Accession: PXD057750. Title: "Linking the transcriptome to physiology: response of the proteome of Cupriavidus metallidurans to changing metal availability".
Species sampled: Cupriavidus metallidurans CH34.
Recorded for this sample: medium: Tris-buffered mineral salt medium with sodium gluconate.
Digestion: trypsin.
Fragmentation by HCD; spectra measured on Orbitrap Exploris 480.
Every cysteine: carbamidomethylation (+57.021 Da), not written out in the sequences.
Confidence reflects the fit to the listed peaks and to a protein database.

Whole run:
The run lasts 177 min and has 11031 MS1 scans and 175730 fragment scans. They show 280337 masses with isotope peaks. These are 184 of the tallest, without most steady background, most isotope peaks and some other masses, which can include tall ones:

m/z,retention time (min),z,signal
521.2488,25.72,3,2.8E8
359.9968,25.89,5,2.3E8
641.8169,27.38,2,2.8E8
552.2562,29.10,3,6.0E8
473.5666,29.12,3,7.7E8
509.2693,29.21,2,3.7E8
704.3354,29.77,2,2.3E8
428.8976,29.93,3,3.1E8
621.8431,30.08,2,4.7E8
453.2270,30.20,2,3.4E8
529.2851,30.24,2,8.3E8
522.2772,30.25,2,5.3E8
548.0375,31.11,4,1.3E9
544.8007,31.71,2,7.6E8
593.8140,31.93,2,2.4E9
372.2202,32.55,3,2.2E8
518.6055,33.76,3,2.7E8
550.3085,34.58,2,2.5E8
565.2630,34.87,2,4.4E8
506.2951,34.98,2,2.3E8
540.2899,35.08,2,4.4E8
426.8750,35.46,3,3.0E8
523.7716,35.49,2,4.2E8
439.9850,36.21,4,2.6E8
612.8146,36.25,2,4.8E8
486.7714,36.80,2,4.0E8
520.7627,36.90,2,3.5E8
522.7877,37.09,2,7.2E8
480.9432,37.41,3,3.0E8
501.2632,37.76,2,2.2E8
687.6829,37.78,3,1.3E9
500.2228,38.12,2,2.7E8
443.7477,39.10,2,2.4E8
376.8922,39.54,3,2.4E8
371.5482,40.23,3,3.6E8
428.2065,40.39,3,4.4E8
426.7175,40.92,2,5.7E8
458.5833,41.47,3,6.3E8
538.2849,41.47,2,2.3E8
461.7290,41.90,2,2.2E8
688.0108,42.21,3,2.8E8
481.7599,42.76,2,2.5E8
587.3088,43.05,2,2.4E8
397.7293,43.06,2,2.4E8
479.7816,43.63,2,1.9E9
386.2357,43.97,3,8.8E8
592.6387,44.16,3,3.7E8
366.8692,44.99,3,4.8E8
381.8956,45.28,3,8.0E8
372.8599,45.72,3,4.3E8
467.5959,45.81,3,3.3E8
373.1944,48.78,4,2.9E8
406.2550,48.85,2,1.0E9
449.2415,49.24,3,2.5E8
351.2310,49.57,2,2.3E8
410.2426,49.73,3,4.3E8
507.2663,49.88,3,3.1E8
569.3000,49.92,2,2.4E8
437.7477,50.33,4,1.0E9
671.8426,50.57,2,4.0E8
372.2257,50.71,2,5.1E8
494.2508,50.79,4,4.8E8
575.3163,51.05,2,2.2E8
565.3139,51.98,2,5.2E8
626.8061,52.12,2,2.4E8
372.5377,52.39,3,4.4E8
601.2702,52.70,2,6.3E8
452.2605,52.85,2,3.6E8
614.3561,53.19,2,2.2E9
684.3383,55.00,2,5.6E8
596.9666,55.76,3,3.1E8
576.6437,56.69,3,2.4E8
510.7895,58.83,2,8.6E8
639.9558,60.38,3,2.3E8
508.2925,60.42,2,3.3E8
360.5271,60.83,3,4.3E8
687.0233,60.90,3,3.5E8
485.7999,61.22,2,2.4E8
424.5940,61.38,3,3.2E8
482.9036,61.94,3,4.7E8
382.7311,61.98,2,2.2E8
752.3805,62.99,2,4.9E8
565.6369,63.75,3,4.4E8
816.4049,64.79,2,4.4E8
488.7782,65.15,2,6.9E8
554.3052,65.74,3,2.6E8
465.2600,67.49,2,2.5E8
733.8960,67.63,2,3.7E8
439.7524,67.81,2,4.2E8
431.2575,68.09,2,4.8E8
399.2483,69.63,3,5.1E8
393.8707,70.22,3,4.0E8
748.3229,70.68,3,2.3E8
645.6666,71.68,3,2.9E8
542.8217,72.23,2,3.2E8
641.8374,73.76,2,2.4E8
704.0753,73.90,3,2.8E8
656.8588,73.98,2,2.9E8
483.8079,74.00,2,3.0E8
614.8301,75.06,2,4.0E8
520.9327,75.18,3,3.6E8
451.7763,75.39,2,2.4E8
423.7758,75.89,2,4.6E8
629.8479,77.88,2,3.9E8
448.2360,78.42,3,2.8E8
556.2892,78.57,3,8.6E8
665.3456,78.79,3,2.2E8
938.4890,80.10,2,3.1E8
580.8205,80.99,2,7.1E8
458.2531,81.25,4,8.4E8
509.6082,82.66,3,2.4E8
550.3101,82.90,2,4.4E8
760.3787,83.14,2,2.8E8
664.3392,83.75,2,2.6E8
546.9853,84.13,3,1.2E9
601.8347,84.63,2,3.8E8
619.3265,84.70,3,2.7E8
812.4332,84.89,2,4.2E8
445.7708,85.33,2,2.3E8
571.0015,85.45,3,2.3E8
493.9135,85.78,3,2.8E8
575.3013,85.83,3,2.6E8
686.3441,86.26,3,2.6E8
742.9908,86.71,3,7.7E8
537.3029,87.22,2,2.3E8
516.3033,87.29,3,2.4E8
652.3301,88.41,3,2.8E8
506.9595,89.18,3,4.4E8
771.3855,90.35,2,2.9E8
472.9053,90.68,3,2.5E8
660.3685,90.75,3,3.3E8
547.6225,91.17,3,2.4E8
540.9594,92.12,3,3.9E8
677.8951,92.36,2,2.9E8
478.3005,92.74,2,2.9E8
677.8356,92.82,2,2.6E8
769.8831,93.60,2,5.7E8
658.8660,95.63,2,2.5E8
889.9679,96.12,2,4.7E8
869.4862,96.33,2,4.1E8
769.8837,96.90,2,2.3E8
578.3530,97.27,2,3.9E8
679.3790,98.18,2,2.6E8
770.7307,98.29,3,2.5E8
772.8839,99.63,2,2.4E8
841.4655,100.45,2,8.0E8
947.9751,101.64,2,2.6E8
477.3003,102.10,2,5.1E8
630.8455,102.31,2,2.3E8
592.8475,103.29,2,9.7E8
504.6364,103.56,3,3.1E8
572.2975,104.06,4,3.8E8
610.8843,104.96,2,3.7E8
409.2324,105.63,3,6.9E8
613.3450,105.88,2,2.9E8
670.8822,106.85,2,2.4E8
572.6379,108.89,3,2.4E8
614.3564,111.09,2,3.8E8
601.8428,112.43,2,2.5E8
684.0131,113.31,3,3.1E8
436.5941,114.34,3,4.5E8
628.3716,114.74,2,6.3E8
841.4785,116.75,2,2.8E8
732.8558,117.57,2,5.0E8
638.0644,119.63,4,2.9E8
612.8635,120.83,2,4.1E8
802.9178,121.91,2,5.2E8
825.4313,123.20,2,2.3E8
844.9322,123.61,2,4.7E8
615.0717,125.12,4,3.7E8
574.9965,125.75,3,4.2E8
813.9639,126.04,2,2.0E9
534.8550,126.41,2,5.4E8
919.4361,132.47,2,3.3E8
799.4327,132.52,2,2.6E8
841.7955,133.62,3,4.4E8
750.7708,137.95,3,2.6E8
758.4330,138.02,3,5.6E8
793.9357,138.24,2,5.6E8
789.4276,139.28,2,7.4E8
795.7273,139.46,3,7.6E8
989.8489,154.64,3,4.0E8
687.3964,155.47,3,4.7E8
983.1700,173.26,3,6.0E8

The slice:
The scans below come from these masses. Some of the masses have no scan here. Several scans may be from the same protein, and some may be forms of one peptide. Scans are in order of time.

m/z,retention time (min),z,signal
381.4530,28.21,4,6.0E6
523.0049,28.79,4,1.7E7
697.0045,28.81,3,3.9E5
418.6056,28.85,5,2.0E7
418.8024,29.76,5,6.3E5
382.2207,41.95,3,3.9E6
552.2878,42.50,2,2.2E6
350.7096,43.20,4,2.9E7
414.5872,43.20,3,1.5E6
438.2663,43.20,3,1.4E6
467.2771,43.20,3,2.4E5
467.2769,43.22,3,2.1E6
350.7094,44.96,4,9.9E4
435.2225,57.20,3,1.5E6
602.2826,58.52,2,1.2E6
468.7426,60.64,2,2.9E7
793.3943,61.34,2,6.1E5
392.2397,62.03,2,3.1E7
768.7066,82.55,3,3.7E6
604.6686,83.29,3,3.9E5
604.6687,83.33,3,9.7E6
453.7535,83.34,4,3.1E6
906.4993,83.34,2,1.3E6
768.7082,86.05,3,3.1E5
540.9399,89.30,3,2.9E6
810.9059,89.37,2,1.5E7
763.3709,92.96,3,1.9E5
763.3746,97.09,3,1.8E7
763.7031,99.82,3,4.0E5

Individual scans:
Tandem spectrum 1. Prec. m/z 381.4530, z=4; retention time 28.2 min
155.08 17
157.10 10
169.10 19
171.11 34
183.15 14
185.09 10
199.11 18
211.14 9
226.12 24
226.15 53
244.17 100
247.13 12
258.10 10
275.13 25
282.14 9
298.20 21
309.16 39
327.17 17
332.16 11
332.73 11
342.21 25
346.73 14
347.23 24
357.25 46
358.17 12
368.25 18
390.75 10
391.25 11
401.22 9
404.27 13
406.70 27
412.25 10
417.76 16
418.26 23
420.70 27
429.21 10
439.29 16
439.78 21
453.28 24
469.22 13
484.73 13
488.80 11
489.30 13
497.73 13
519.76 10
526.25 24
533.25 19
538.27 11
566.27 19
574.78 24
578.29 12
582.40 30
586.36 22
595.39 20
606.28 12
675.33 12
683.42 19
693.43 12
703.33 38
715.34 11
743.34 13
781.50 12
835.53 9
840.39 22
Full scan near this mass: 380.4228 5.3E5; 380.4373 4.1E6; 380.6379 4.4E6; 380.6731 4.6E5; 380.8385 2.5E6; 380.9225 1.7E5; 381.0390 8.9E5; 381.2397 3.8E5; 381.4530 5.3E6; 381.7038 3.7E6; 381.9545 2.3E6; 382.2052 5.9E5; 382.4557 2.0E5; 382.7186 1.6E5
Peak annotations: y2 +PK = 244.17, y3 +L = 357.25, y6 +GAT = 586.36, y7++ +P = 342.21, b3 +PPS = 282.14, b4 +F = 429.21, b5 +H = 566.27, b6 +H = 703.33, b7 +H = 840.39, b7++ = 420.70, b8++ +P = 469.22, b9++ +G = 497.73, b9+++ = 332.16, b10++ +A = 533.25, y2-H2O = 226.15, b11-H2O++ = 574.78, a5 = 538.27, a6 = 675.33, internal-PGA = 226.12, internal-PGAT = 327.17, internal-PSFHH = 606.28, internal-PSFHHH = 743.34
Call: PPSFHHHPGATLPK
P(correct): 0.99

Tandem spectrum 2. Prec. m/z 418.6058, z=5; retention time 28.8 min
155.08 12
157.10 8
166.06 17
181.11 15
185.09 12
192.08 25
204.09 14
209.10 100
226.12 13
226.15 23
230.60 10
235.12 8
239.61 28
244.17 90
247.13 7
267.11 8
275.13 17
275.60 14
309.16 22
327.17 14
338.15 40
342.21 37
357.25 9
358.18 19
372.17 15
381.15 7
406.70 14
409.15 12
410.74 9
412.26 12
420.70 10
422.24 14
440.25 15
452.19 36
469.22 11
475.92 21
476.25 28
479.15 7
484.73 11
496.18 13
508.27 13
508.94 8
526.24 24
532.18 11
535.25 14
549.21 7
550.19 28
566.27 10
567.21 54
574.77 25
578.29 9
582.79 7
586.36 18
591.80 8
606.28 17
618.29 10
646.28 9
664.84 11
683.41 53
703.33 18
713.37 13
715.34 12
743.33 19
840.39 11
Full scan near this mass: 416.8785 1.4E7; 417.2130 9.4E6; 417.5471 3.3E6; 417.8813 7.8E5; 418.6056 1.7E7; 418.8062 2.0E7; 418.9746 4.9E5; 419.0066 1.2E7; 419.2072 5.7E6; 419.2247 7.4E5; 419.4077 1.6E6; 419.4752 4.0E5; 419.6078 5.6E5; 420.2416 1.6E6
Compared with scan 1, this peptide measures about 566.21 Da heavier. Recurring here: scan 1's y2, y3, y6 and y7++.
Peak annotations: y2 +PK = 244.17, y3 +L = 357.25, y6 +GAT = 586.36, y7 +P = 683.41, y7++ = 342.21, y8++ +H = 410.74, y12++ = 664.84, y13++ +P = 713.37, y13+++ = 475.92, y14+++ +P = 508.27, b2 +AH = 209.10, b3 +E = 338.15, b4 +N = 452.19, b5 +D = 567.21, y2-H2O = 226.15, b5-H2O = 549.21, b5-NH3 = 550.19, b5-NH3++ = 275.60, a2 = 181.11, internal-PG = 155.08, internal-PS-CO = 157.10, internal-PS = 185.09, internal-PGA = 226.12, internal-HP = 235.12, internal-HH-CO = 247.13, internal-HE = 267.11, internal-HH = 275.13, internal-PGAT = 327.17, internal-HEN = 381.15, internal-PGATL = 440.25, internal-PSFH = 469.22, internal-HEND = 496.18, internal-PPSFH = 566.27, internal-PSFHH = 606.28, internal-PPSFHH = 703.33, internal-PSFHHH = 743.33, y13+++ M+1 = 476.25
Call: AHENDPPSFHHHPGATLPK
P(correct): 0.99

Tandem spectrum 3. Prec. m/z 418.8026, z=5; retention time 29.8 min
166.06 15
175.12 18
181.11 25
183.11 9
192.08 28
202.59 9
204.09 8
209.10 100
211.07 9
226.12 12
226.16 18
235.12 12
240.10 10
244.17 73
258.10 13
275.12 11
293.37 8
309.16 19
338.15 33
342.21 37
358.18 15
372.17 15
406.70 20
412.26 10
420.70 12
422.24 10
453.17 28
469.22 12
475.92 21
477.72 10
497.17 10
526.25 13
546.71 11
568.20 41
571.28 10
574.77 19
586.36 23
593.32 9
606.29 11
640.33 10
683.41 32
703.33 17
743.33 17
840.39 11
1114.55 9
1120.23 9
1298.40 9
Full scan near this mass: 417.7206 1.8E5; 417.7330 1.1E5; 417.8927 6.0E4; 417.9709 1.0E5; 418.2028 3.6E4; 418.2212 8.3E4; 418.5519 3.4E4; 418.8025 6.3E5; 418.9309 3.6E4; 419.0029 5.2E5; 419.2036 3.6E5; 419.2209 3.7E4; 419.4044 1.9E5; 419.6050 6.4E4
Relative to scan 2, this peptide measures about 0.98 Da heavier. The peaks in common include scan 2's b2, b3, y2, y6, y7, y7++ and y13+++. Shifted by that mass: that scan's b4 to 453.17, b5 to 568.20.
Peak annotations: y2 +PK = 244.17, y6 = 586.36, y7 +P = 683.41, y7++ = 342.21, y13+++ = 475.92, b2 +AH = 209.10, b3 +E = 338.15, b4 +N[Deamidated] = 453.17, b5 +D = 568.20, y2-H2O = 226.16, a2 = 181.11, internal-PGA = 226.12, internal-HP = 235.12, internal-HH = 275.12, internal-PSFH = 469.22, internal-PPSFHH = 703.33, internal-PSFHHH = 743.33
Call: AHEN[Deamidated]DPPSFHHHPGATLPK
P(correct): 0.85

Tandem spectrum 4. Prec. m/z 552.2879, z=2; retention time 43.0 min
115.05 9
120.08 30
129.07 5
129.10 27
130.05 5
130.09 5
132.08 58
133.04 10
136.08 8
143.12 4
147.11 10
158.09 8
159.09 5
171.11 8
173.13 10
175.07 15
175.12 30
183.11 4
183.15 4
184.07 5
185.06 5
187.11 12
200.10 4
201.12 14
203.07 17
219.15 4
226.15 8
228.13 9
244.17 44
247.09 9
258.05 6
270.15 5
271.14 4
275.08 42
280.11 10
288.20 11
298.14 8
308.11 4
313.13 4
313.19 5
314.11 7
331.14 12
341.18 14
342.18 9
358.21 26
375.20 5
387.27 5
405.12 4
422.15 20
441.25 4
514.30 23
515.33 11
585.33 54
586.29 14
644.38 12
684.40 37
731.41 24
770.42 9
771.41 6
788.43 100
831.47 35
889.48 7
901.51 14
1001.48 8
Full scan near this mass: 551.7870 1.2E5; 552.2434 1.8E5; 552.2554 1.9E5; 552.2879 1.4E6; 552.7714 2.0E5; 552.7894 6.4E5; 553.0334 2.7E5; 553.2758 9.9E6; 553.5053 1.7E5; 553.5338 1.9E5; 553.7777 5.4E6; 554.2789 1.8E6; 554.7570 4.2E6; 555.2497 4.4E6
Peak annotations: y1 +R = 175.12, y2 +I = 288.20, y3 +V = 387.27, y4 +Q = 515.33, y5 +E = 644.38, y6 +S = 731.41, y7 +G = 788.43, y8 +L = 901.51, b2 +DS = 203.07, y1-NH3 = 158.09, y7-H2O = 770.42, y7-NH3 = 771.41, b2-H2O = 185.06, b3-H2O = 298.14, a2 = 175.07
Call: DSLGSEQVIR
P(correct): 0.99

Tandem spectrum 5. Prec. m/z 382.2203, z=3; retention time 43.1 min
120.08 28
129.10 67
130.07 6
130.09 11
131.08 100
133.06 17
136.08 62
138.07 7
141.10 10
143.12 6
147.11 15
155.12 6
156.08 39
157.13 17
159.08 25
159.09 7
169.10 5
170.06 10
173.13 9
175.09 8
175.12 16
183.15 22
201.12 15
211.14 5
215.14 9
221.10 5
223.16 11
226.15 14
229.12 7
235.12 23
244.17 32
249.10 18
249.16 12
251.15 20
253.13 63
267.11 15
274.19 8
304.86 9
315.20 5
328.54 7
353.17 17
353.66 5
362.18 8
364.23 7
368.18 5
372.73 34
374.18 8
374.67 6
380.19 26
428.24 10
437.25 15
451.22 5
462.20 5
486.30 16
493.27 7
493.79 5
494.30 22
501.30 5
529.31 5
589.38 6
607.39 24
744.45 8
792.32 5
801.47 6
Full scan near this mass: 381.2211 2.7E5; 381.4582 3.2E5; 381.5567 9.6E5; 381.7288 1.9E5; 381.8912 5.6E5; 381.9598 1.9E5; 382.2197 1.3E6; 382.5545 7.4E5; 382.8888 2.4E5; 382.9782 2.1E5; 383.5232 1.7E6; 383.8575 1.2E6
Peak annotations: y1 +H = 156.08, y2 +P = 253.13, y4 +LK = 494.30, y5 +L = 607.39, y6 +H = 744.45, y6++ = 372.73, y7++ +E = 437.25, y8++ +I = 493.79, y9++ +A = 529.31, b2 +SA = 159.08, y1-H2O = 138.07, y2-H2O = 235.12, y7-H2O++ = 428.24, a2 = 131.08, a3 = 244.17, internal-IEH-H2O = 362.18, internal-HLL = 364.23, internal-IEH = 380.19, internal-IEHL = 493.27
Call: SAIEHLLKPH
P(correct): 0.99

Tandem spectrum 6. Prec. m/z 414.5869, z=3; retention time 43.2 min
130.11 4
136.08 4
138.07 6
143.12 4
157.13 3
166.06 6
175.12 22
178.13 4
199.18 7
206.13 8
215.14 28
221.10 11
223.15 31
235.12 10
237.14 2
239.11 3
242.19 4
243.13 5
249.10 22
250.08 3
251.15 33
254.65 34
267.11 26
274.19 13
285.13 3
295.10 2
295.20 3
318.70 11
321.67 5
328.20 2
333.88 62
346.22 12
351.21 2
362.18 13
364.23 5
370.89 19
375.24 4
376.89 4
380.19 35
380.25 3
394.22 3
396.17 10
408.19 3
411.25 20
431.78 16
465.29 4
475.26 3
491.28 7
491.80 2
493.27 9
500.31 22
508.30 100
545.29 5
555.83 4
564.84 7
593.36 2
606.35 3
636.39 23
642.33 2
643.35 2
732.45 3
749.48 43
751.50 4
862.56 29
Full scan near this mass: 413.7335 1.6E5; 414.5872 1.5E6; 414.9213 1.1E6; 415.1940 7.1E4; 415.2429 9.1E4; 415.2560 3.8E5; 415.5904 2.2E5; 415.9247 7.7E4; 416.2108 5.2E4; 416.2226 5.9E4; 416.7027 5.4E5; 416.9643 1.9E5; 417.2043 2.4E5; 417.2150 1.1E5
Peak annotations: y1 +R = 175.12, y2 +V = 274.19, y3 +H = 411.25, y3++ = 206.13, y4 +P = 508.30, y4++ = 254.65, y5 +K = 636.39, y5++ = 318.70, y6 +L = 749.48, y6++ = 375.24, y7 +L = 862.56, y7++ = 431.78, y8++ +H = 500.31, y8+++ = 333.88, y9++ +E = 564.84, y9+++ = 376.89, b2 +IE = 243.13, b3 +H = 380.19, b4 +L = 493.27, y3-NH3 = 394.22, y4-NH3 = 491.28, y6-NH3 = 732.45, y8-NH3++ = 491.80, y9-H2O++ = 555.83, b3-H2O = 362.18, b4-H2O = 475.26, a2 = 215.14, internal-HL-CO = 223.15, internal-PH = 235.12, internal-HV = 237.14, internal-EH-CO = 239.11, internal-LK = 242.19, internal-EH-H2O = 249.10, internal-HL = 251.15, internal-EH = 267.11, internal-HLL = 364.23
Call: IEHLLKPHVR
P(correct): 0.99

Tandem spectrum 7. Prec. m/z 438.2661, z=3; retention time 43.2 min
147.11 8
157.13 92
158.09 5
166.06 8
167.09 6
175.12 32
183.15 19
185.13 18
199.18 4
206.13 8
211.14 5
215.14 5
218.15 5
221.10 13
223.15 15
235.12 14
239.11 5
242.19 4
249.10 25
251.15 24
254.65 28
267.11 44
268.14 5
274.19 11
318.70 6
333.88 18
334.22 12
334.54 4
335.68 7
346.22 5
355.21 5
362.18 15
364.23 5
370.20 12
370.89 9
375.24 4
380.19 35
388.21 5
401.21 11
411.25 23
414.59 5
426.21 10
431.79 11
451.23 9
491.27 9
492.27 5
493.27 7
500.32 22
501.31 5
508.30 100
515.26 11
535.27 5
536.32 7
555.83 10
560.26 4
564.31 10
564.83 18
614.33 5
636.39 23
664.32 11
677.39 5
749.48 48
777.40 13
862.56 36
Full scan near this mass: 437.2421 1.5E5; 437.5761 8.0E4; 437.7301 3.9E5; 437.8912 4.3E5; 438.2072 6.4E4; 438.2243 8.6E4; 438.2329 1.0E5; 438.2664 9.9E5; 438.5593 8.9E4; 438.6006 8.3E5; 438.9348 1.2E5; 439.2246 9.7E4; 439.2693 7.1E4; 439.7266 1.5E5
Compared with scan 6, this peptide measures about 71.04 Da heavier. The two peak together, so the shorter may have broken off the longer in the ion source. Recurring here: scan 6's y5++, y6, y6++, y7, y7++, y8++, y8+++ and y9++. Moved by the same mass: scan 6's b3 to 451.23 (b4 here), b4 to 564.31 (b5 here).
Peak annotations: y1 +R = 175.12, y2 +V = 274.19, y3 +H = 411.25, y3++ = 206.13, y4 +P = 508.30, y4++ = 254.65, y5 +K = 636.39, y5++ = 318.70, y6 +L = 749.48, y6++ = 375.24, y7 +L = 862.56, y7++ = 431.79, y8++ +H = 500.32, y8+++ = 333.88, y9++ +E = 564.83, y10+++ +I = 414.59, b2 +AI = 185.13, b4 +EH = 451.23, b5 +L = 564.31, b6 +L = 677.39, y1-NH3 = 158.09, y4-NH3 = 491.27, y9-H2O++ = 555.83, a2 = 157.13, a5 = 536.32, internal-HL-CO = 223.15, internal-PH = 235.12, internal-EH-CO = 239.11, internal-LK = 242.19, internal-EH-H2O = 249.10, internal-HL = 251.15, internal-EH = 267.11, internal-IEH-H2O = 362.18, internal-HLL = 364.23, internal-IEH = 380.19, internal-IEHL = 493.27
Call: AIEHLLKPHVR
P(correct): 0.99

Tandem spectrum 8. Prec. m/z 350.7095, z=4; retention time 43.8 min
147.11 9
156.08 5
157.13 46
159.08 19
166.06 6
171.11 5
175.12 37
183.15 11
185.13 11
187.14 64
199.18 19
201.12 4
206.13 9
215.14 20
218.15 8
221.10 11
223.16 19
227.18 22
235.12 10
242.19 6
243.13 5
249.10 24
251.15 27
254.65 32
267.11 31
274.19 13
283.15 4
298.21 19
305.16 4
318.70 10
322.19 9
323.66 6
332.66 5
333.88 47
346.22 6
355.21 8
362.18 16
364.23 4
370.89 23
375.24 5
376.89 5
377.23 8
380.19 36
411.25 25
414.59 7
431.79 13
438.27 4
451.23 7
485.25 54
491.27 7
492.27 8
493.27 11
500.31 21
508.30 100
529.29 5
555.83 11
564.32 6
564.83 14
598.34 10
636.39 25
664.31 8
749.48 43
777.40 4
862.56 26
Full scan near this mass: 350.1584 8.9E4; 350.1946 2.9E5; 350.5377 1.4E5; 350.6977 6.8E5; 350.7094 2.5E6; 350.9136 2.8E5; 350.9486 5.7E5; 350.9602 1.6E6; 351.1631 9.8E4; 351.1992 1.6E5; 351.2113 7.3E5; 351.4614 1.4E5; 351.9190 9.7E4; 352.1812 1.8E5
Against scan 7, this peptide measures about 87.03 Da heavier. The two peak together, so the shorter may have broken off the longer in the ion source. Shared peaks include scan 7's y6, y6++, y7, y7++, y8++, y8+++, y9++ and y10+++.
Peak annotations: y1 +R = 175.12, y2 +V = 274.19, y3 +H = 411.25, y3++ = 206.13, y4 +P = 508.30, y4++ = 254.65, y5 +K = 636.39, y5++ = 318.70, y6 +L = 749.48, y6++ = 375.24, y7 +L = 862.56, y7++ = 431.79, y8++ +H = 500.31, y8+++ = 333.88, y9++ +E = 564.83, y9+++ = 376.89, y10+++ +I = 414.59, y11+++ +A = 438.27, b2 +SA = 159.08, y9-H2O++ = 555.83, internal-AI-CO = 157.13, internal-AI = 185.13, internal-LL-CO = 199.18, internal-IE-CO = 215.14, internal-HL-CO = 223.16, internal-LL = 227.18, internal-PH = 235.12, internal-LK = 242.19, internal-IE = 243.13, internal-EH-H2O = 249.10, internal-HL = 251.15, internal-EH = 267.11, internal-IEH-H2O = 362.18, internal-HLL = 364.23, internal-IEH = 380.19, internal-AIEH = 451.23, internal-IEHL = 493.27
Call: SAIEHLLKPHVR
P(correct): 0.99

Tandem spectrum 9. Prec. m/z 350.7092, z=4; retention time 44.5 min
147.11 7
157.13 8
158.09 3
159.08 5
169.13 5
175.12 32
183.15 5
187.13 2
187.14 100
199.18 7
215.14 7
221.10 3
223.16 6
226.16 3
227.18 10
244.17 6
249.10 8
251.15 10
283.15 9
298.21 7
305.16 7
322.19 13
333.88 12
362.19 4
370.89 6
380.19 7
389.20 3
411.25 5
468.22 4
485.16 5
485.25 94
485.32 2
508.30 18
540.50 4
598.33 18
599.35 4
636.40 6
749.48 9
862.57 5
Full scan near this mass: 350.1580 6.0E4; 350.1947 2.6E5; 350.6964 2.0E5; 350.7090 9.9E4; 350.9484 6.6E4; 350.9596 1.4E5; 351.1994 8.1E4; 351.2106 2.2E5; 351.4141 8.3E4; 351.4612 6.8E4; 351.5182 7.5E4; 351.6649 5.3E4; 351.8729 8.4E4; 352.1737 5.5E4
The same precursor as scan 8. Shared peaks include that scan's b2, y1, y3, y4, y5, y6, y7 and y8+++.
Peak annotations: y1 +R = 175.12, y3 +HV = 411.25, y4 +P = 508.30, y5 +K = 636.40, y6 +L = 749.48, y7 +L = 862.57, y8+++ +H = 333.88, b2 +SA = 159.08, y1-NH3 = 158.09, a3 = 244.17
Call: SAIEHLLKPHVR
P(correct): 0.99

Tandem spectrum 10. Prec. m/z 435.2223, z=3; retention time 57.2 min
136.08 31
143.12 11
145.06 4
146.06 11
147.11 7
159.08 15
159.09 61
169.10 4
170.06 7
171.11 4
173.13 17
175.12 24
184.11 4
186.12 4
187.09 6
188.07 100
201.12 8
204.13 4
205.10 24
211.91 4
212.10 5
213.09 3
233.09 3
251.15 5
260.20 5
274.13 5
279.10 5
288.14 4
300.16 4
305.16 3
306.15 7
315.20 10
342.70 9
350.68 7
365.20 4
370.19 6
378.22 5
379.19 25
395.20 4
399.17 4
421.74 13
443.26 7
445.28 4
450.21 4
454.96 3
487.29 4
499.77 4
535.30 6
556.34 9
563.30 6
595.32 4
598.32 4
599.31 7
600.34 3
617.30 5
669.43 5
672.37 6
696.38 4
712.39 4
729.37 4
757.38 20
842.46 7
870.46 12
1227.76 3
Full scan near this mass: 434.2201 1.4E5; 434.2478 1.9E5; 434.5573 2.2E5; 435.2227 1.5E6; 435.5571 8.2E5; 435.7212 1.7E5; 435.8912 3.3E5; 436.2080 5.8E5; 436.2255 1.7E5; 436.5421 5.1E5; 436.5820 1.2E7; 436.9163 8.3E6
Peak annotations: y1 +W = 205.10, y2 +T = 306.15, b2 +SA = 159.08, b5 +GPH = 450.21, b6 +L = 563.30, b7++ +H = 350.68, b8 +G = 757.38, b8++ = 379.19, b9 +I = 870.46, b10++ +Q = 499.77, y1-H2O = 187.09, y2-H2O = 288.14, b8-H2O++ = 370.19, a6 = 535.30, a9 = 842.46, imm(W) = 159.09
Call: SAGPHLHGIQTW
P(correct): 0.99

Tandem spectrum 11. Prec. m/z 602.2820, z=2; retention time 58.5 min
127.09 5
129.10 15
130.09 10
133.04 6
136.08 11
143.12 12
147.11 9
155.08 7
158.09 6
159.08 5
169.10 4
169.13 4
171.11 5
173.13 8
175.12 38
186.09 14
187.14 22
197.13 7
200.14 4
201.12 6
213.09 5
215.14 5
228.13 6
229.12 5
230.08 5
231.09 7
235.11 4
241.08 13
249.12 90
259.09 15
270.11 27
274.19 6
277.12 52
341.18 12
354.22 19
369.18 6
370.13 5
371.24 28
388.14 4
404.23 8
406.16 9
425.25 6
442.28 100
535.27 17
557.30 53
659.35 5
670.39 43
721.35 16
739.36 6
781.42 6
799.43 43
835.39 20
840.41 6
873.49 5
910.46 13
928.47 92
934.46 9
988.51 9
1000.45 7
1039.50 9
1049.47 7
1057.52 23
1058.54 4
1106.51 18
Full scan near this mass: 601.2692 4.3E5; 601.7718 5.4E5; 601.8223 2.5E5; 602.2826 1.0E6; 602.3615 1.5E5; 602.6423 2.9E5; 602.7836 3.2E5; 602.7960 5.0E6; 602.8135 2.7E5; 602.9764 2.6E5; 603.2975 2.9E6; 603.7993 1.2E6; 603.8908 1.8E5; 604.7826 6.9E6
Peak annotations: y1 +R = 175.12, y4 +TAG = 404.23, y5 +M = 535.27, y6 +W = 721.35, y7 +N = 835.39, y8 +V = 934.46, y9 +D = 1049.47, y10 +G = 1106.51, b2 +PG = 155.08, b3 +D = 270.11, b4 +V = 369.18, y1-NH3 = 158.09, a2 = 127.09, a4 = 341.18
Call: PGDVNWMTAGR
P(correct): 0.99

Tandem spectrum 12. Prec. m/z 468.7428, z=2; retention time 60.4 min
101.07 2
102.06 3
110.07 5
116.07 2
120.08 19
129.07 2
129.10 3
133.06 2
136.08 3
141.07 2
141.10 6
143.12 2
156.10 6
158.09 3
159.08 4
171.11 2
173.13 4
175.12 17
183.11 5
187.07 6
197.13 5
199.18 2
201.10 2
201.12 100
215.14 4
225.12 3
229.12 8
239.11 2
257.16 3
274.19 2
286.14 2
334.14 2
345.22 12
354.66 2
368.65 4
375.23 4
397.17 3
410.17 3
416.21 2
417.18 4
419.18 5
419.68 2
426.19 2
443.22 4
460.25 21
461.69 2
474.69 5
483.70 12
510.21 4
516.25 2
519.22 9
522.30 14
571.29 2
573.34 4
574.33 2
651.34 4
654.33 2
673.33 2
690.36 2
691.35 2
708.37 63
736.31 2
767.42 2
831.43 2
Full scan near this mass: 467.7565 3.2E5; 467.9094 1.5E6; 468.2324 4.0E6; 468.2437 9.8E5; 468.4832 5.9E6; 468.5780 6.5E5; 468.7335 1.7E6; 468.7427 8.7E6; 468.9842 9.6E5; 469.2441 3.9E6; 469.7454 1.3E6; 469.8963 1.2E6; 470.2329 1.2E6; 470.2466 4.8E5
Peak annotations: y1 +R = 175.12, y2 +V = 274.19, y3 +T = 375.23, y4 +F = 522.30, y5 +E = 651.34, y6 +G = 708.37, b2 +DI = 229.12, b3 +G = 286.14, y1-NH3 = 158.09, y2-NH3 = 257.16, y6-H2O = 690.36, y6-NH3 = 691.35, b4-H2O = 397.17, a2 = 201.12, internal-IG-CO = 143.12, internal-GE-CO = 159.08, internal-IG = 171.11, internal-GE = 187.07, internal-GEF = 334.14, imm(E) = 102.06, imm(F) = 120.08
Call: DIGEFTVR
P(correct): 0.99

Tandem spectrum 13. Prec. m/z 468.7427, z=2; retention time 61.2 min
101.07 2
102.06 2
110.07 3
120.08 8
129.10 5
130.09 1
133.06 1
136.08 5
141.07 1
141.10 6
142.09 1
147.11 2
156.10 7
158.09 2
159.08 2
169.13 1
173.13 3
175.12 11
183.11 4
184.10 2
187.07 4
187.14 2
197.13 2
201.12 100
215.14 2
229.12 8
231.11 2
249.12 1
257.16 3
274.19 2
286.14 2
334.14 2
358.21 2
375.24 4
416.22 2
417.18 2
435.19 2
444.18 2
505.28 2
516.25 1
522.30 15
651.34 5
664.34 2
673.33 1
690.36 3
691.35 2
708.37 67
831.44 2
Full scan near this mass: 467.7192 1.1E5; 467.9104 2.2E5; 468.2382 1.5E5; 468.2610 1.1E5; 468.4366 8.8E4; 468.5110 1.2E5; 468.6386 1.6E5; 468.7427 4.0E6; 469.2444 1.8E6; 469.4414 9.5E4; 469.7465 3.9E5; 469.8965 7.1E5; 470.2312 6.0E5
The same precursor as scan 12. Recurring here: that scan's b2, b3, y1, y2, y3, y4, y5 and y6.
Peak annotations: y1 +R = 175.12, y2 +V = 274.19, y3 +T = 375.24, y4 +F = 522.30, y5 +E = 651.34, y6 +G = 708.37, b2 +DI = 229.12, b3 +G = 286.14, y1-NH3 = 158.09, y2-NH3 = 257.16, y3-NH3 = 358.21, y4-NH3 = 505.28, y6-H2O = 690.36, y6-NH3 = 691.35, a2 = 201.12, internal-GE-CO = 159.08, internal-GE = 187.07, internal-FT-H2O = 231.11, internal-FT = 249.12, internal-GEF = 334.14, internal-GEFT = 435.19, imm(E) = 102.06, imm(F) = 120.08
Call: DIGEFTVR
P(correct): 0.99

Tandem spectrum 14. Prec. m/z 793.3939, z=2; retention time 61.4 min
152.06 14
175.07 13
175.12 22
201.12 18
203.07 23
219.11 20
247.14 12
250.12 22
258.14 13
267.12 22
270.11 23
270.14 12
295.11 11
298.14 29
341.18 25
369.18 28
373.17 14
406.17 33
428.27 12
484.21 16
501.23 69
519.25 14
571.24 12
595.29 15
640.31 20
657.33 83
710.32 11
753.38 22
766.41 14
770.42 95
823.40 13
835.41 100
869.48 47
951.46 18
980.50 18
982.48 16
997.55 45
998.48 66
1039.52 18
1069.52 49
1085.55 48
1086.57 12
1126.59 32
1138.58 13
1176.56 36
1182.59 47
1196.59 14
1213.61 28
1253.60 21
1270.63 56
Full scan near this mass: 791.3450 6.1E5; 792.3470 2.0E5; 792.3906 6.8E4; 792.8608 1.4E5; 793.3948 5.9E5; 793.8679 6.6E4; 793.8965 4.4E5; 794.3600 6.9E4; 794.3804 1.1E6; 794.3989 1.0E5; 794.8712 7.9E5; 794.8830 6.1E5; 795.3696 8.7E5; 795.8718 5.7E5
Against scan 4, the neutral mass is about 482.21 Da heavier. Shared peaks include scan 4's b2. Moved by the same mass: scan 4's y1 to 657.33 (y6 here), y2 to 770.42 (y7 here), y3 to 869.48 (y8 here), y4 to 997.55 (y9 here), y5 to 1126.59 (y10 here).
Peak annotations: y5 = 501.23, y6 +R = 657.33, y7 +I = 770.42, y8 +V = 869.48, y9 +Q = 997.55, y10 +E = 1126.59, y11 +S = 1213.61, y12 +G = 1270.63, b2 +DS = 203.07, b4 +LG = 373.17, b10 = 1085.55, y5-NH3 = 484.21, y6-NH3 = 640.31, y7-NH3 = 753.38, y9-NH3 = 980.50, y11-NH3 = 1196.59, y12-NH3 = 1253.60, b3-H2O = 298.14, b6-H2O = 571.24, a2 = 175.07, internal-SL = 201.12, internal-SLG = 258.14, internal-PGD = 270.11, internal-PGDV = 369.18
Call: DSLGSEQVIRPGDVN
P(correct): 0.99

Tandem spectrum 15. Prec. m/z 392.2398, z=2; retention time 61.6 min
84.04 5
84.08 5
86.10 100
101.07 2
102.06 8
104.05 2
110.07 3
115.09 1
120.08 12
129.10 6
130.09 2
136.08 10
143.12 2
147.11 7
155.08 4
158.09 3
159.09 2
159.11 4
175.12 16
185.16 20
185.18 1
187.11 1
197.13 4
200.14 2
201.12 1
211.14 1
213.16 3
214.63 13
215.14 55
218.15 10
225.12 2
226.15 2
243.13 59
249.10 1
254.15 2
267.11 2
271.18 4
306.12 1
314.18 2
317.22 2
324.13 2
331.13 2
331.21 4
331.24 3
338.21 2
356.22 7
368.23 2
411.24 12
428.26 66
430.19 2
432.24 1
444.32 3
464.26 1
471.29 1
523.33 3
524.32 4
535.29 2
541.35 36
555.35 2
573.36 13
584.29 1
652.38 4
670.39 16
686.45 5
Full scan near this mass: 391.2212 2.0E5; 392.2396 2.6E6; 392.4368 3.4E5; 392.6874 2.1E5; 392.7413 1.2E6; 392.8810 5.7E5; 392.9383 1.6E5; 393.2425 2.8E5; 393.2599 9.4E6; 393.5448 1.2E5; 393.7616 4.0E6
Peak annotations: y1 +R = 175.12, y3 +GV = 331.21, y4 +P = 428.26, y4++ = 214.63, y5 +L = 541.35, y5++ = 271.18, y6 +E = 670.39, b2 +LE = 243.13, b3 +L = 356.22, y1-NH3 = 158.09, y3-NH3 = 314.18, y4-NH3 = 411.24, y5-NH3 = 524.32, y6-H2O = 652.38, b2-H2O = 225.12, b3-H2O = 338.21, a2 = 215.14, internal-PG = 155.08, internal-LP = 211.14, internal-PGV = 254.15, imm(E-H2O) = 84.04, imm(L/I) = 86.10, imm(E) = 102.06
Call: LELPGVR
P(correct): 0.99

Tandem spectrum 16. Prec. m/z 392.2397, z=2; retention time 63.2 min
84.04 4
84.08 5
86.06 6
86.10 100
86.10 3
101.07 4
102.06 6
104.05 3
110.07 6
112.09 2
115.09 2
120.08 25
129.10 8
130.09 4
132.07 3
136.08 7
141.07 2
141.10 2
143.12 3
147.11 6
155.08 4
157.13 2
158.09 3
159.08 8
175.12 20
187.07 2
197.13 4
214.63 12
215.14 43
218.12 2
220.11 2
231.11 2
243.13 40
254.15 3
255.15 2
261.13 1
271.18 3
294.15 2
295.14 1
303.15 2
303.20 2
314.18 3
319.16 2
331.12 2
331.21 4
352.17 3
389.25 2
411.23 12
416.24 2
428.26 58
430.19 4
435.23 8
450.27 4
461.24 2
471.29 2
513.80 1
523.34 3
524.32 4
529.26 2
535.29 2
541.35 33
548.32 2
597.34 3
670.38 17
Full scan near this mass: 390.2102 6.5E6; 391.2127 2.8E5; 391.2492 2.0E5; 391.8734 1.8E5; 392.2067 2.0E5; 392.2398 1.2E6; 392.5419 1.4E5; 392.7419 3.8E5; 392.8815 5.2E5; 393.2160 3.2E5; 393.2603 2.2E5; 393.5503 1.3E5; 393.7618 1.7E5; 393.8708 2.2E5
The same precursor as scan 15, but 2 min later. The peaks in common include scan 15's b2, y1, y3, y4, y4++, y5, y5++ and y6.
Peak annotations: y1 +R = 175.12, y3 +GV = 331.21, y4 +P = 428.26, y4++ = 214.63, y5 +L = 541.35, y5++ = 271.18, y6 +E = 670.38, b2 +LE = 243.13, y1-NH3 = 158.09, y3-NH3 = 314.18, y4-NH3 = 411.23, a2 = 215.14, internal-PG = 155.08, internal-PGV = 254.15, imm(E-H2O) = 84.04, imm(L/I) = 86.10, imm(E) = 102.06, imm(R-NH3) = 112.09
Call: LELPGVR
P(correct): 0.99

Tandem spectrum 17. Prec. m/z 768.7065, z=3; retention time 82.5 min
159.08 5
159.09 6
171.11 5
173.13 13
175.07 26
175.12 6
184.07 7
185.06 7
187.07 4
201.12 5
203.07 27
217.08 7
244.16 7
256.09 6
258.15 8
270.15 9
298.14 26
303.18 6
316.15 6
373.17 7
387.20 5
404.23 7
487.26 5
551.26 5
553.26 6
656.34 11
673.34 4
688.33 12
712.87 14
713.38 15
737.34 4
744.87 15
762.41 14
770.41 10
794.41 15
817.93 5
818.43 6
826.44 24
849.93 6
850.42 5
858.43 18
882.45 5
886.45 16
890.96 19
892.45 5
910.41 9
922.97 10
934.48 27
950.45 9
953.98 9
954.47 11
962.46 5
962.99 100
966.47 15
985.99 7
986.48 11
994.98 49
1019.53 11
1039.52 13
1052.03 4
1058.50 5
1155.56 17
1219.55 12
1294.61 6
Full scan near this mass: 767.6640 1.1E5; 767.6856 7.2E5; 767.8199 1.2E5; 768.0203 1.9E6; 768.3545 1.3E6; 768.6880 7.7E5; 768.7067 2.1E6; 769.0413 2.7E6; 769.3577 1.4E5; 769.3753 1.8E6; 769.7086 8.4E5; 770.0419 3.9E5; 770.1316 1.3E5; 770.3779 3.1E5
Against scan 14, the neutral mass is about 718.32 Da heavier. Recurring here: scan 14's b2 and b4. Moved by the same mass: scan 14's y5 to 1219.55 (y11 here).
Peak annotations: y1 +R = 175.12, y3 +AG = 303.18, y4 +T = 404.23, y5 +M[Oxidation] = 551.26, y6 +W = 737.34, y8 +VN = 950.45, y11 +PGD = 1219.55, y12++ +R = 688.33, y13++ +I = 744.87, y14++ +V = 794.41, y15++ +Q = 858.43, y16++ +E = 922.97, y17++ +S = 966.47, y18++ +G = 994.98, b2 +DS = 203.07, b3 +L = 316.15, b4 +G = 373.17, y4-NH3 = 387.20, y5-CH4SO = 487.26, y6-CH4SO = 673.34, y8-CH4SO = 886.45, y10-CH4SO = 1058.50, y11-CH4SO = 1155.56, y13-CH4SO++ = 712.87, y14-CH4SO++ = 762.41, y15-CH4SO++ = 826.44, y15-NH3++ = 849.93, y16-CH4SO++ = 890.96, y17-CH4SO++ = 934.48, y18-CH4SO++ = 962.99, y18-NH3++ = 986.48, b2-H2O = 185.06, b3-H2O = 298.14, a2 = 175.07, internal-LG = 171.11, internal-SL-CO = 173.13, internal-SL = 201.12, internal-SE = 217.08, internal-SLG = 258.15, imm(W) = 159.09, y13-CH4SO++ M+1 = 713.38
Call: DSLGSEQVIRPGDVNWM[Oxidation]TAGR
P(correct): 0.99

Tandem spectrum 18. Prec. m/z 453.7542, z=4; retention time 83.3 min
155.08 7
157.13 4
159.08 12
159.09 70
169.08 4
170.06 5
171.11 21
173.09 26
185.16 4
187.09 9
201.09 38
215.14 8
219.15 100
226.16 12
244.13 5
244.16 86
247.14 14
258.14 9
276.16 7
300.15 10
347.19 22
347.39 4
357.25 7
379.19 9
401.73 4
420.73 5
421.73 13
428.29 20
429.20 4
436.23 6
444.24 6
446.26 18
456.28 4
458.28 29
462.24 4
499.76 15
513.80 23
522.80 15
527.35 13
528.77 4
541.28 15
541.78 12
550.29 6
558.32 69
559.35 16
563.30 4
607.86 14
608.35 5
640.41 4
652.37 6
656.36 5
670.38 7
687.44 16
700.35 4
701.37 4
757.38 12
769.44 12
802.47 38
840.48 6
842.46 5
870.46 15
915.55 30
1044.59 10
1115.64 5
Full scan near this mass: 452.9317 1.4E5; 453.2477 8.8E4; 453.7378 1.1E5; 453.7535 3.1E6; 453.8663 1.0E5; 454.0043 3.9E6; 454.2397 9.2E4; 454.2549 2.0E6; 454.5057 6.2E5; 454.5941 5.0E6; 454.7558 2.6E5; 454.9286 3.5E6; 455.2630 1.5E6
Compared with scan 10, this peptide measures about 508.34 Da heavier. The peaks in common include that scan's b2, b6, b8, b8++, b9 and b10++.
Peak annotations: y2 +PK = 244.16, y3 +L = 357.25, y4 +A = 428.29, y5 +V = 527.35, b2 +SA = 159.08, b6 = 563.30, b7 +H = 700.35, b8 +G = 757.38, b8++ = 379.19, b9 +I = 870.46, b10++ +Q = 499.76, b11++ +T = 550.29, b13+++ +WV = 462.24, y2-H2O = 226.16, b11-H2O++ = 541.28, internal-HGIQ = 436.23, imm(W) = 159.09
Call: SAGPHLHGIQTWVALPK
P(correct): 0.99
Another precursor seems to contribute: FVAEIDKLVAEK, charge 3, m/z 454.59; its peaks: b2 = 247.14, y2 = 276.16, y3 = 347.19, y4 = 446.26, y5 = 559.35, y6 = 687.44, y7 = 802.47, y8 = 915.55, y10 = 1115.64

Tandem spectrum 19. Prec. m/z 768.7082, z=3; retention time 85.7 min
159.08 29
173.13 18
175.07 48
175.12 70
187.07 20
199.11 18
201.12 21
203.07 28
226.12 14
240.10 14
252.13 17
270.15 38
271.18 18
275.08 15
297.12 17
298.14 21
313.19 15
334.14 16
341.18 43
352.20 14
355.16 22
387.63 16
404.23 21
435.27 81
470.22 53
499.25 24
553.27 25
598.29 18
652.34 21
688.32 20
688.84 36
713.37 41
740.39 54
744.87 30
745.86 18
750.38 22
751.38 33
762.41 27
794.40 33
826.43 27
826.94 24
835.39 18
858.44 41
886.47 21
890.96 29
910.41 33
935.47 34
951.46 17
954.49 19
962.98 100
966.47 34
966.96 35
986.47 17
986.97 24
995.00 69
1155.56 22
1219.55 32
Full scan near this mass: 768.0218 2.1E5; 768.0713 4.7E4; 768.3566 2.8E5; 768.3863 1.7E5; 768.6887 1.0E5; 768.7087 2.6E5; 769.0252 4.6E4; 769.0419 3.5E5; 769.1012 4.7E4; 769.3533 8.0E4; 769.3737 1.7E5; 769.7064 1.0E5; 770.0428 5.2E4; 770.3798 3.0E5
Same precursor as scan 17, but 3 min later. Recurring here: that scan's y4, y11, y12++, y13++, y14++, y15++, y17++ and y18++.
Peak annotations: y1 +R = 175.12, y4 +TAG = 404.23, y11 = 1219.55, y12++ +R = 688.32, y13++ +I = 744.87, y14++ +V = 794.40, y15++ +Q = 858.44, y17++ +SE = 966.47, y18++ +G = 995.00, b2 +DS = 203.07, y11-CH4SO = 1155.56, y14-CH4SO++ = 762.41, y18-CH4SO++ = 962.98, y18-NH3++ = 986.47, b3-H2O = 298.14, b4-H2O = 355.16, a2 = 175.07, y18-NH3++ M+1 = 986.97
Call: DSLGSEQVIRPGDVNWM[Oxidation]TAGR
P(correct): 0.98

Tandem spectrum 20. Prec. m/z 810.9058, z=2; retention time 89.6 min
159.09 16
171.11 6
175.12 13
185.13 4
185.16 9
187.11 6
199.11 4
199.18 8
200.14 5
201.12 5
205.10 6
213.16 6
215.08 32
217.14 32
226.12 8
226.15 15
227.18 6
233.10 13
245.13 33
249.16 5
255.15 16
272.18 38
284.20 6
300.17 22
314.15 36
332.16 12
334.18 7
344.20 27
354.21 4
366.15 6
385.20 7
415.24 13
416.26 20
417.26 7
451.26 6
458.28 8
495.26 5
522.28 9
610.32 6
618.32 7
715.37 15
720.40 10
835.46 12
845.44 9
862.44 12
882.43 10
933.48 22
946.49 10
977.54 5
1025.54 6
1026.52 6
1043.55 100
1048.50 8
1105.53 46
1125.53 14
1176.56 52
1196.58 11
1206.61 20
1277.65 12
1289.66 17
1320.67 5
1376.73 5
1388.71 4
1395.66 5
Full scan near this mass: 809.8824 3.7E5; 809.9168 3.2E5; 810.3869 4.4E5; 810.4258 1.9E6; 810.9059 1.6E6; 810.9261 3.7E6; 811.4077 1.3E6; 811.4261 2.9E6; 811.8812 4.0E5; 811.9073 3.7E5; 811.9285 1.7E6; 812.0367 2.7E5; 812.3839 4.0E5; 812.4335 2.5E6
Peak annotations: y1 +R = 175.12, y4 +SPV = 458.28, y7 +GAE = 715.37, y8 +F = 862.44, y9 +A = 933.48, y10 +D = 1048.50, y11 +G = 1105.53, y12 +A = 1176.56, y13 +I = 1289.66, y14 +V = 1388.71, b2 +MT = 233.10, b3 +V = 332.16, y3-NH3 = 354.21, b2-H2O = 215.08, b3-H2O = 314.15, a2 = 205.10, internal-VIA = 284.20
Call: MTVIAGDAFGAESPVR
P(correct): 0.99
Another precursor seems to contribute: WLIDDAAPKPQPTAP, charge 2, m/z 810.42; its peaks: y2 = 187.11, b2 = 300.17, y6 = 610.32, y8 = 835.46, b8 = 882.43, y10 = 977.54, y13 = 1320.67

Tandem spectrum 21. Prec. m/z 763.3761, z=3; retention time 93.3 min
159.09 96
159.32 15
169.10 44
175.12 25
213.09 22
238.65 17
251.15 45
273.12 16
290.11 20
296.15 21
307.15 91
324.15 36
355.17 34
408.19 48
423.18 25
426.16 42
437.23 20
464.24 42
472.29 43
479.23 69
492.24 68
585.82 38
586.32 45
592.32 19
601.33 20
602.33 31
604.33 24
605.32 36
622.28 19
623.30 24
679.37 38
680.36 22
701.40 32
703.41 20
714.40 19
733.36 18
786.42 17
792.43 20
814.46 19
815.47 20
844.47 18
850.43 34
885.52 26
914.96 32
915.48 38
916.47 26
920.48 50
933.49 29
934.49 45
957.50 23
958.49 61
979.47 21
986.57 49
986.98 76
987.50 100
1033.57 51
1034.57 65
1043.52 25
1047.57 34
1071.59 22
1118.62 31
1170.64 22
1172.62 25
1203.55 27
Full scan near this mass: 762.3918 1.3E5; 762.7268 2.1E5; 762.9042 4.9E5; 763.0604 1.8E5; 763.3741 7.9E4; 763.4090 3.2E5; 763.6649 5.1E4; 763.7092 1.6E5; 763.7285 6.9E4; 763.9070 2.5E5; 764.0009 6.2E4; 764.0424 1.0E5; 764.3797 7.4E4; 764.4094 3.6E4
Against scan 17, the neutral mass is about 15.99 Da lighter. Recurring here: scan 17's y1. Shifted by that mass, divided by the ion's charge: that scan's y11 to 1203.55, y14++ to 786.42, y15++ to 850.43, y16++ to 914.96, y17++ to 958.49.
Peak annotations: y1 +R = 175.12, y11 = 1203.55, y14++ +VIR = 786.42, y15++ +Q = 850.43, y16++ +E = 914.96, y17++ +S = 958.49, y18++ +G = 986.98, y19++ +L = 1043.52, imm(W) = 159.09
Call: DSLGSEQVIRPGDVNWMTAGR
P(correct): 0.90

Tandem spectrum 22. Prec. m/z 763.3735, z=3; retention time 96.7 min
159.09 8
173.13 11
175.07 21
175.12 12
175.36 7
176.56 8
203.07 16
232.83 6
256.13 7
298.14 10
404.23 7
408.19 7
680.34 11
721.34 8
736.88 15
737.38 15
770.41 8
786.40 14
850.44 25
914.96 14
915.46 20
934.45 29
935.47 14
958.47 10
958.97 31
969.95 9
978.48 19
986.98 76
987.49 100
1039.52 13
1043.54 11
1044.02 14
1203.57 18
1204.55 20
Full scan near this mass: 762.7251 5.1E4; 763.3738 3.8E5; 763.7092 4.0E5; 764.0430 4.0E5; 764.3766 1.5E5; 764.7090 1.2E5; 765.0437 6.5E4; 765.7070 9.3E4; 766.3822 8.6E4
Same precursor as scan 21, but 3 min later. The peaks in common include that scan's y1, y11, y14++, y15++, y16++, y17++, y18++ and y19++.
Peak annotations: y1 +R = 175.12, y4 +TAG = 404.23, y6 +WM = 721.34, y8 +VN = 934.45, y11 +PGD = 1203.57, y12++ +R = 680.34, y13++ +I = 736.88, y14++ +V = 786.40, y15++ +Q = 850.44, y16++ +E = 914.96, y17++ +S = 958.47, y18++ +G = 986.98, y19++ +L = 1043.54, b2 +DS = 203.07, y18-NH3++ = 978.48, b3-H2O = 298.14, a2 = 175.07, imm(W) = 159.09, y13++ M+1 = 737.38, y16++ M+1 = 915.46, y18++ M+1 = 987.49
Call: DSLGSEQVIRPGDVNWMTAGR
P(correct): 0.99

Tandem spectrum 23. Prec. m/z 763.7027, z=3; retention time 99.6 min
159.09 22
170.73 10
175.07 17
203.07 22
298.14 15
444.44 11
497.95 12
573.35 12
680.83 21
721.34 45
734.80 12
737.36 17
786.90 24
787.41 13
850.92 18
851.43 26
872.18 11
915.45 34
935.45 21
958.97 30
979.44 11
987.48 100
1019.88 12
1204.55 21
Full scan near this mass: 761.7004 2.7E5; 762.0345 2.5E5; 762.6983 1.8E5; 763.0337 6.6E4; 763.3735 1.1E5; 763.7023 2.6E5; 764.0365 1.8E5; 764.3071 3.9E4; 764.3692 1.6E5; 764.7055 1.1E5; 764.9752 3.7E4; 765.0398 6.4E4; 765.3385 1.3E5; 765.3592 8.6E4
Against scan 21, the neutral mass is about 0.98 Da heavier. Moved by the same mass, divided by the ion's charge: scan 21's y11 to 1204.55, y14++ to 786.90, y15++ to 850.92, y16++ to 915.45, y17++ to 958.97.
Peak annotations: y6 = 721.34, y8 +VN[Deamidated] = 935.45, y11 +PGD = 1204.55, y12++ +R = 680.83, y13++ +I = 737.36, y14++ +V = 786.90, y15++ +Q = 850.92, y16++ +E = 915.45, y17++ +S = 958.97, y18++ +G = 987.48, b2 +DS = 203.07, b3-H2O = 298.14, a2 = 175.07, imm(W) = 159.09
Call: DSLGSEQVIRPGDVN[Deamidated]WMTAGR
P(correct): 0.98

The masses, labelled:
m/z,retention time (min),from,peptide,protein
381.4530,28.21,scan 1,PPSFHHHPGATLPK,Pirin family protein (Q1LRR7)
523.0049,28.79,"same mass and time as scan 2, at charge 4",AHENDPPSFHHHPGATLPK,Pirin family protein (Q1LRR7)
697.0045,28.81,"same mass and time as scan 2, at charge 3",AHENDPPSFHHHPGATLPK,Pirin family protein (Q1LRR7)
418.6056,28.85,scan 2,AHENDPPSFHHHPGATLPK,Pirin family protein (Q1LRR7)
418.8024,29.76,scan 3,AHEN[Deamidated]DPPSFHHHPGATLPK,Pirin family protein (Q1LRR7)
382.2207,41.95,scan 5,SAIEHLLKPH,Pirin family protein (Q1LRR7)
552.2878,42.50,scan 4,DSLGSEQVIR,Pirin family protein (Q1LRR7)
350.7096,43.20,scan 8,SAIEHLLKPHVR,Pirin family protein (Q1LRR7)
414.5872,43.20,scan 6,IEHLLKPHVR,Pirin family protein (Q1LRR7)
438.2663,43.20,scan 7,AIEHLLKPHVR,Pirin family protein (Q1LRR7)
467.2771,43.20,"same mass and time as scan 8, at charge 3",SAIEHLLKPHVR,Pirin family protein (Q1LRR7)
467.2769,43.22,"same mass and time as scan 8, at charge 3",SAIEHLLKPHVR,Pirin family protein (Q1LRR7)
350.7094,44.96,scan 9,SAIEHLLKPHVR,Pirin family protein (Q1LRR7)
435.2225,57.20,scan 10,SAGPHLHGIQTW,Pirin family protein (Q1LRR7)
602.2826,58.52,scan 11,PGDVNWMTAGR,Pirin family protein (Q1LRR7)
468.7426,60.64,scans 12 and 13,DIGEFTVR,Pirin family protein (Q1LRR7)
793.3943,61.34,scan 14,DSLGSEQVIRPGDVN,Pirin family protein (Q1LRR7)
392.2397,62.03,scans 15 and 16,LELPGVR,Pirin family protein (Q1LRR7)
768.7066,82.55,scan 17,DSLGSEQVIRPGDVNWM[Oxidation]TAGR,Pirin family protein (Q1LRR7)
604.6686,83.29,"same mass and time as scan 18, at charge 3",SAGPHLHGIQTWVALPK,Pirin family protein (Q1LRR7)
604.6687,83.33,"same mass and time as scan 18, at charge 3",SAGPHLHGIQTWVALPK,Pirin family protein (Q1LRR7)
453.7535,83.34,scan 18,SAGPHLHGIQTWVALPK,Pirin family protein (Q1LRR7)
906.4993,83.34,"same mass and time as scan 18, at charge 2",SAGPHLHGIQTWVALPK,Pirin family protein (Q1LRR7)
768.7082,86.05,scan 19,DSLGSEQVIRPGDVNWM[Oxidation]TAGR,Pirin family protein (Q1LRR7)
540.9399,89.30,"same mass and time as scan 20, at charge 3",MTVIAGDAFGAESPVR,Pirin family protein (Q1LRR7)
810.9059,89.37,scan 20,MTVIAGDAFGAESPVR,Pirin family protein (Q1LRR7)
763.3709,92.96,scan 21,DSLGSEQVIRPGDVNWMTAGR,Pirin family protein (Q1LRR7)
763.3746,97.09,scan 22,DSLGSEQVIRPGDVNWMTAGR,Pirin family protein (Q1LRR7)
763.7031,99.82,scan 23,DSLGSEQVIRPGDVN[Deamidated]WMTAGR,Pirin family protein (Q1LRR7)

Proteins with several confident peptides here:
- Scans 1, 2, 3, 4, 5, 6, 7, 8, 9, 10, 11, 12, 13, 14, 15, 16, 17, 18, 19, 20, 21, 22 and 23: 15 peptides of Pirin family protein (Rmet_0273, Q1LRR7). These scans cover residues 2-21, 77-97 and 111-169 of its 291 residues.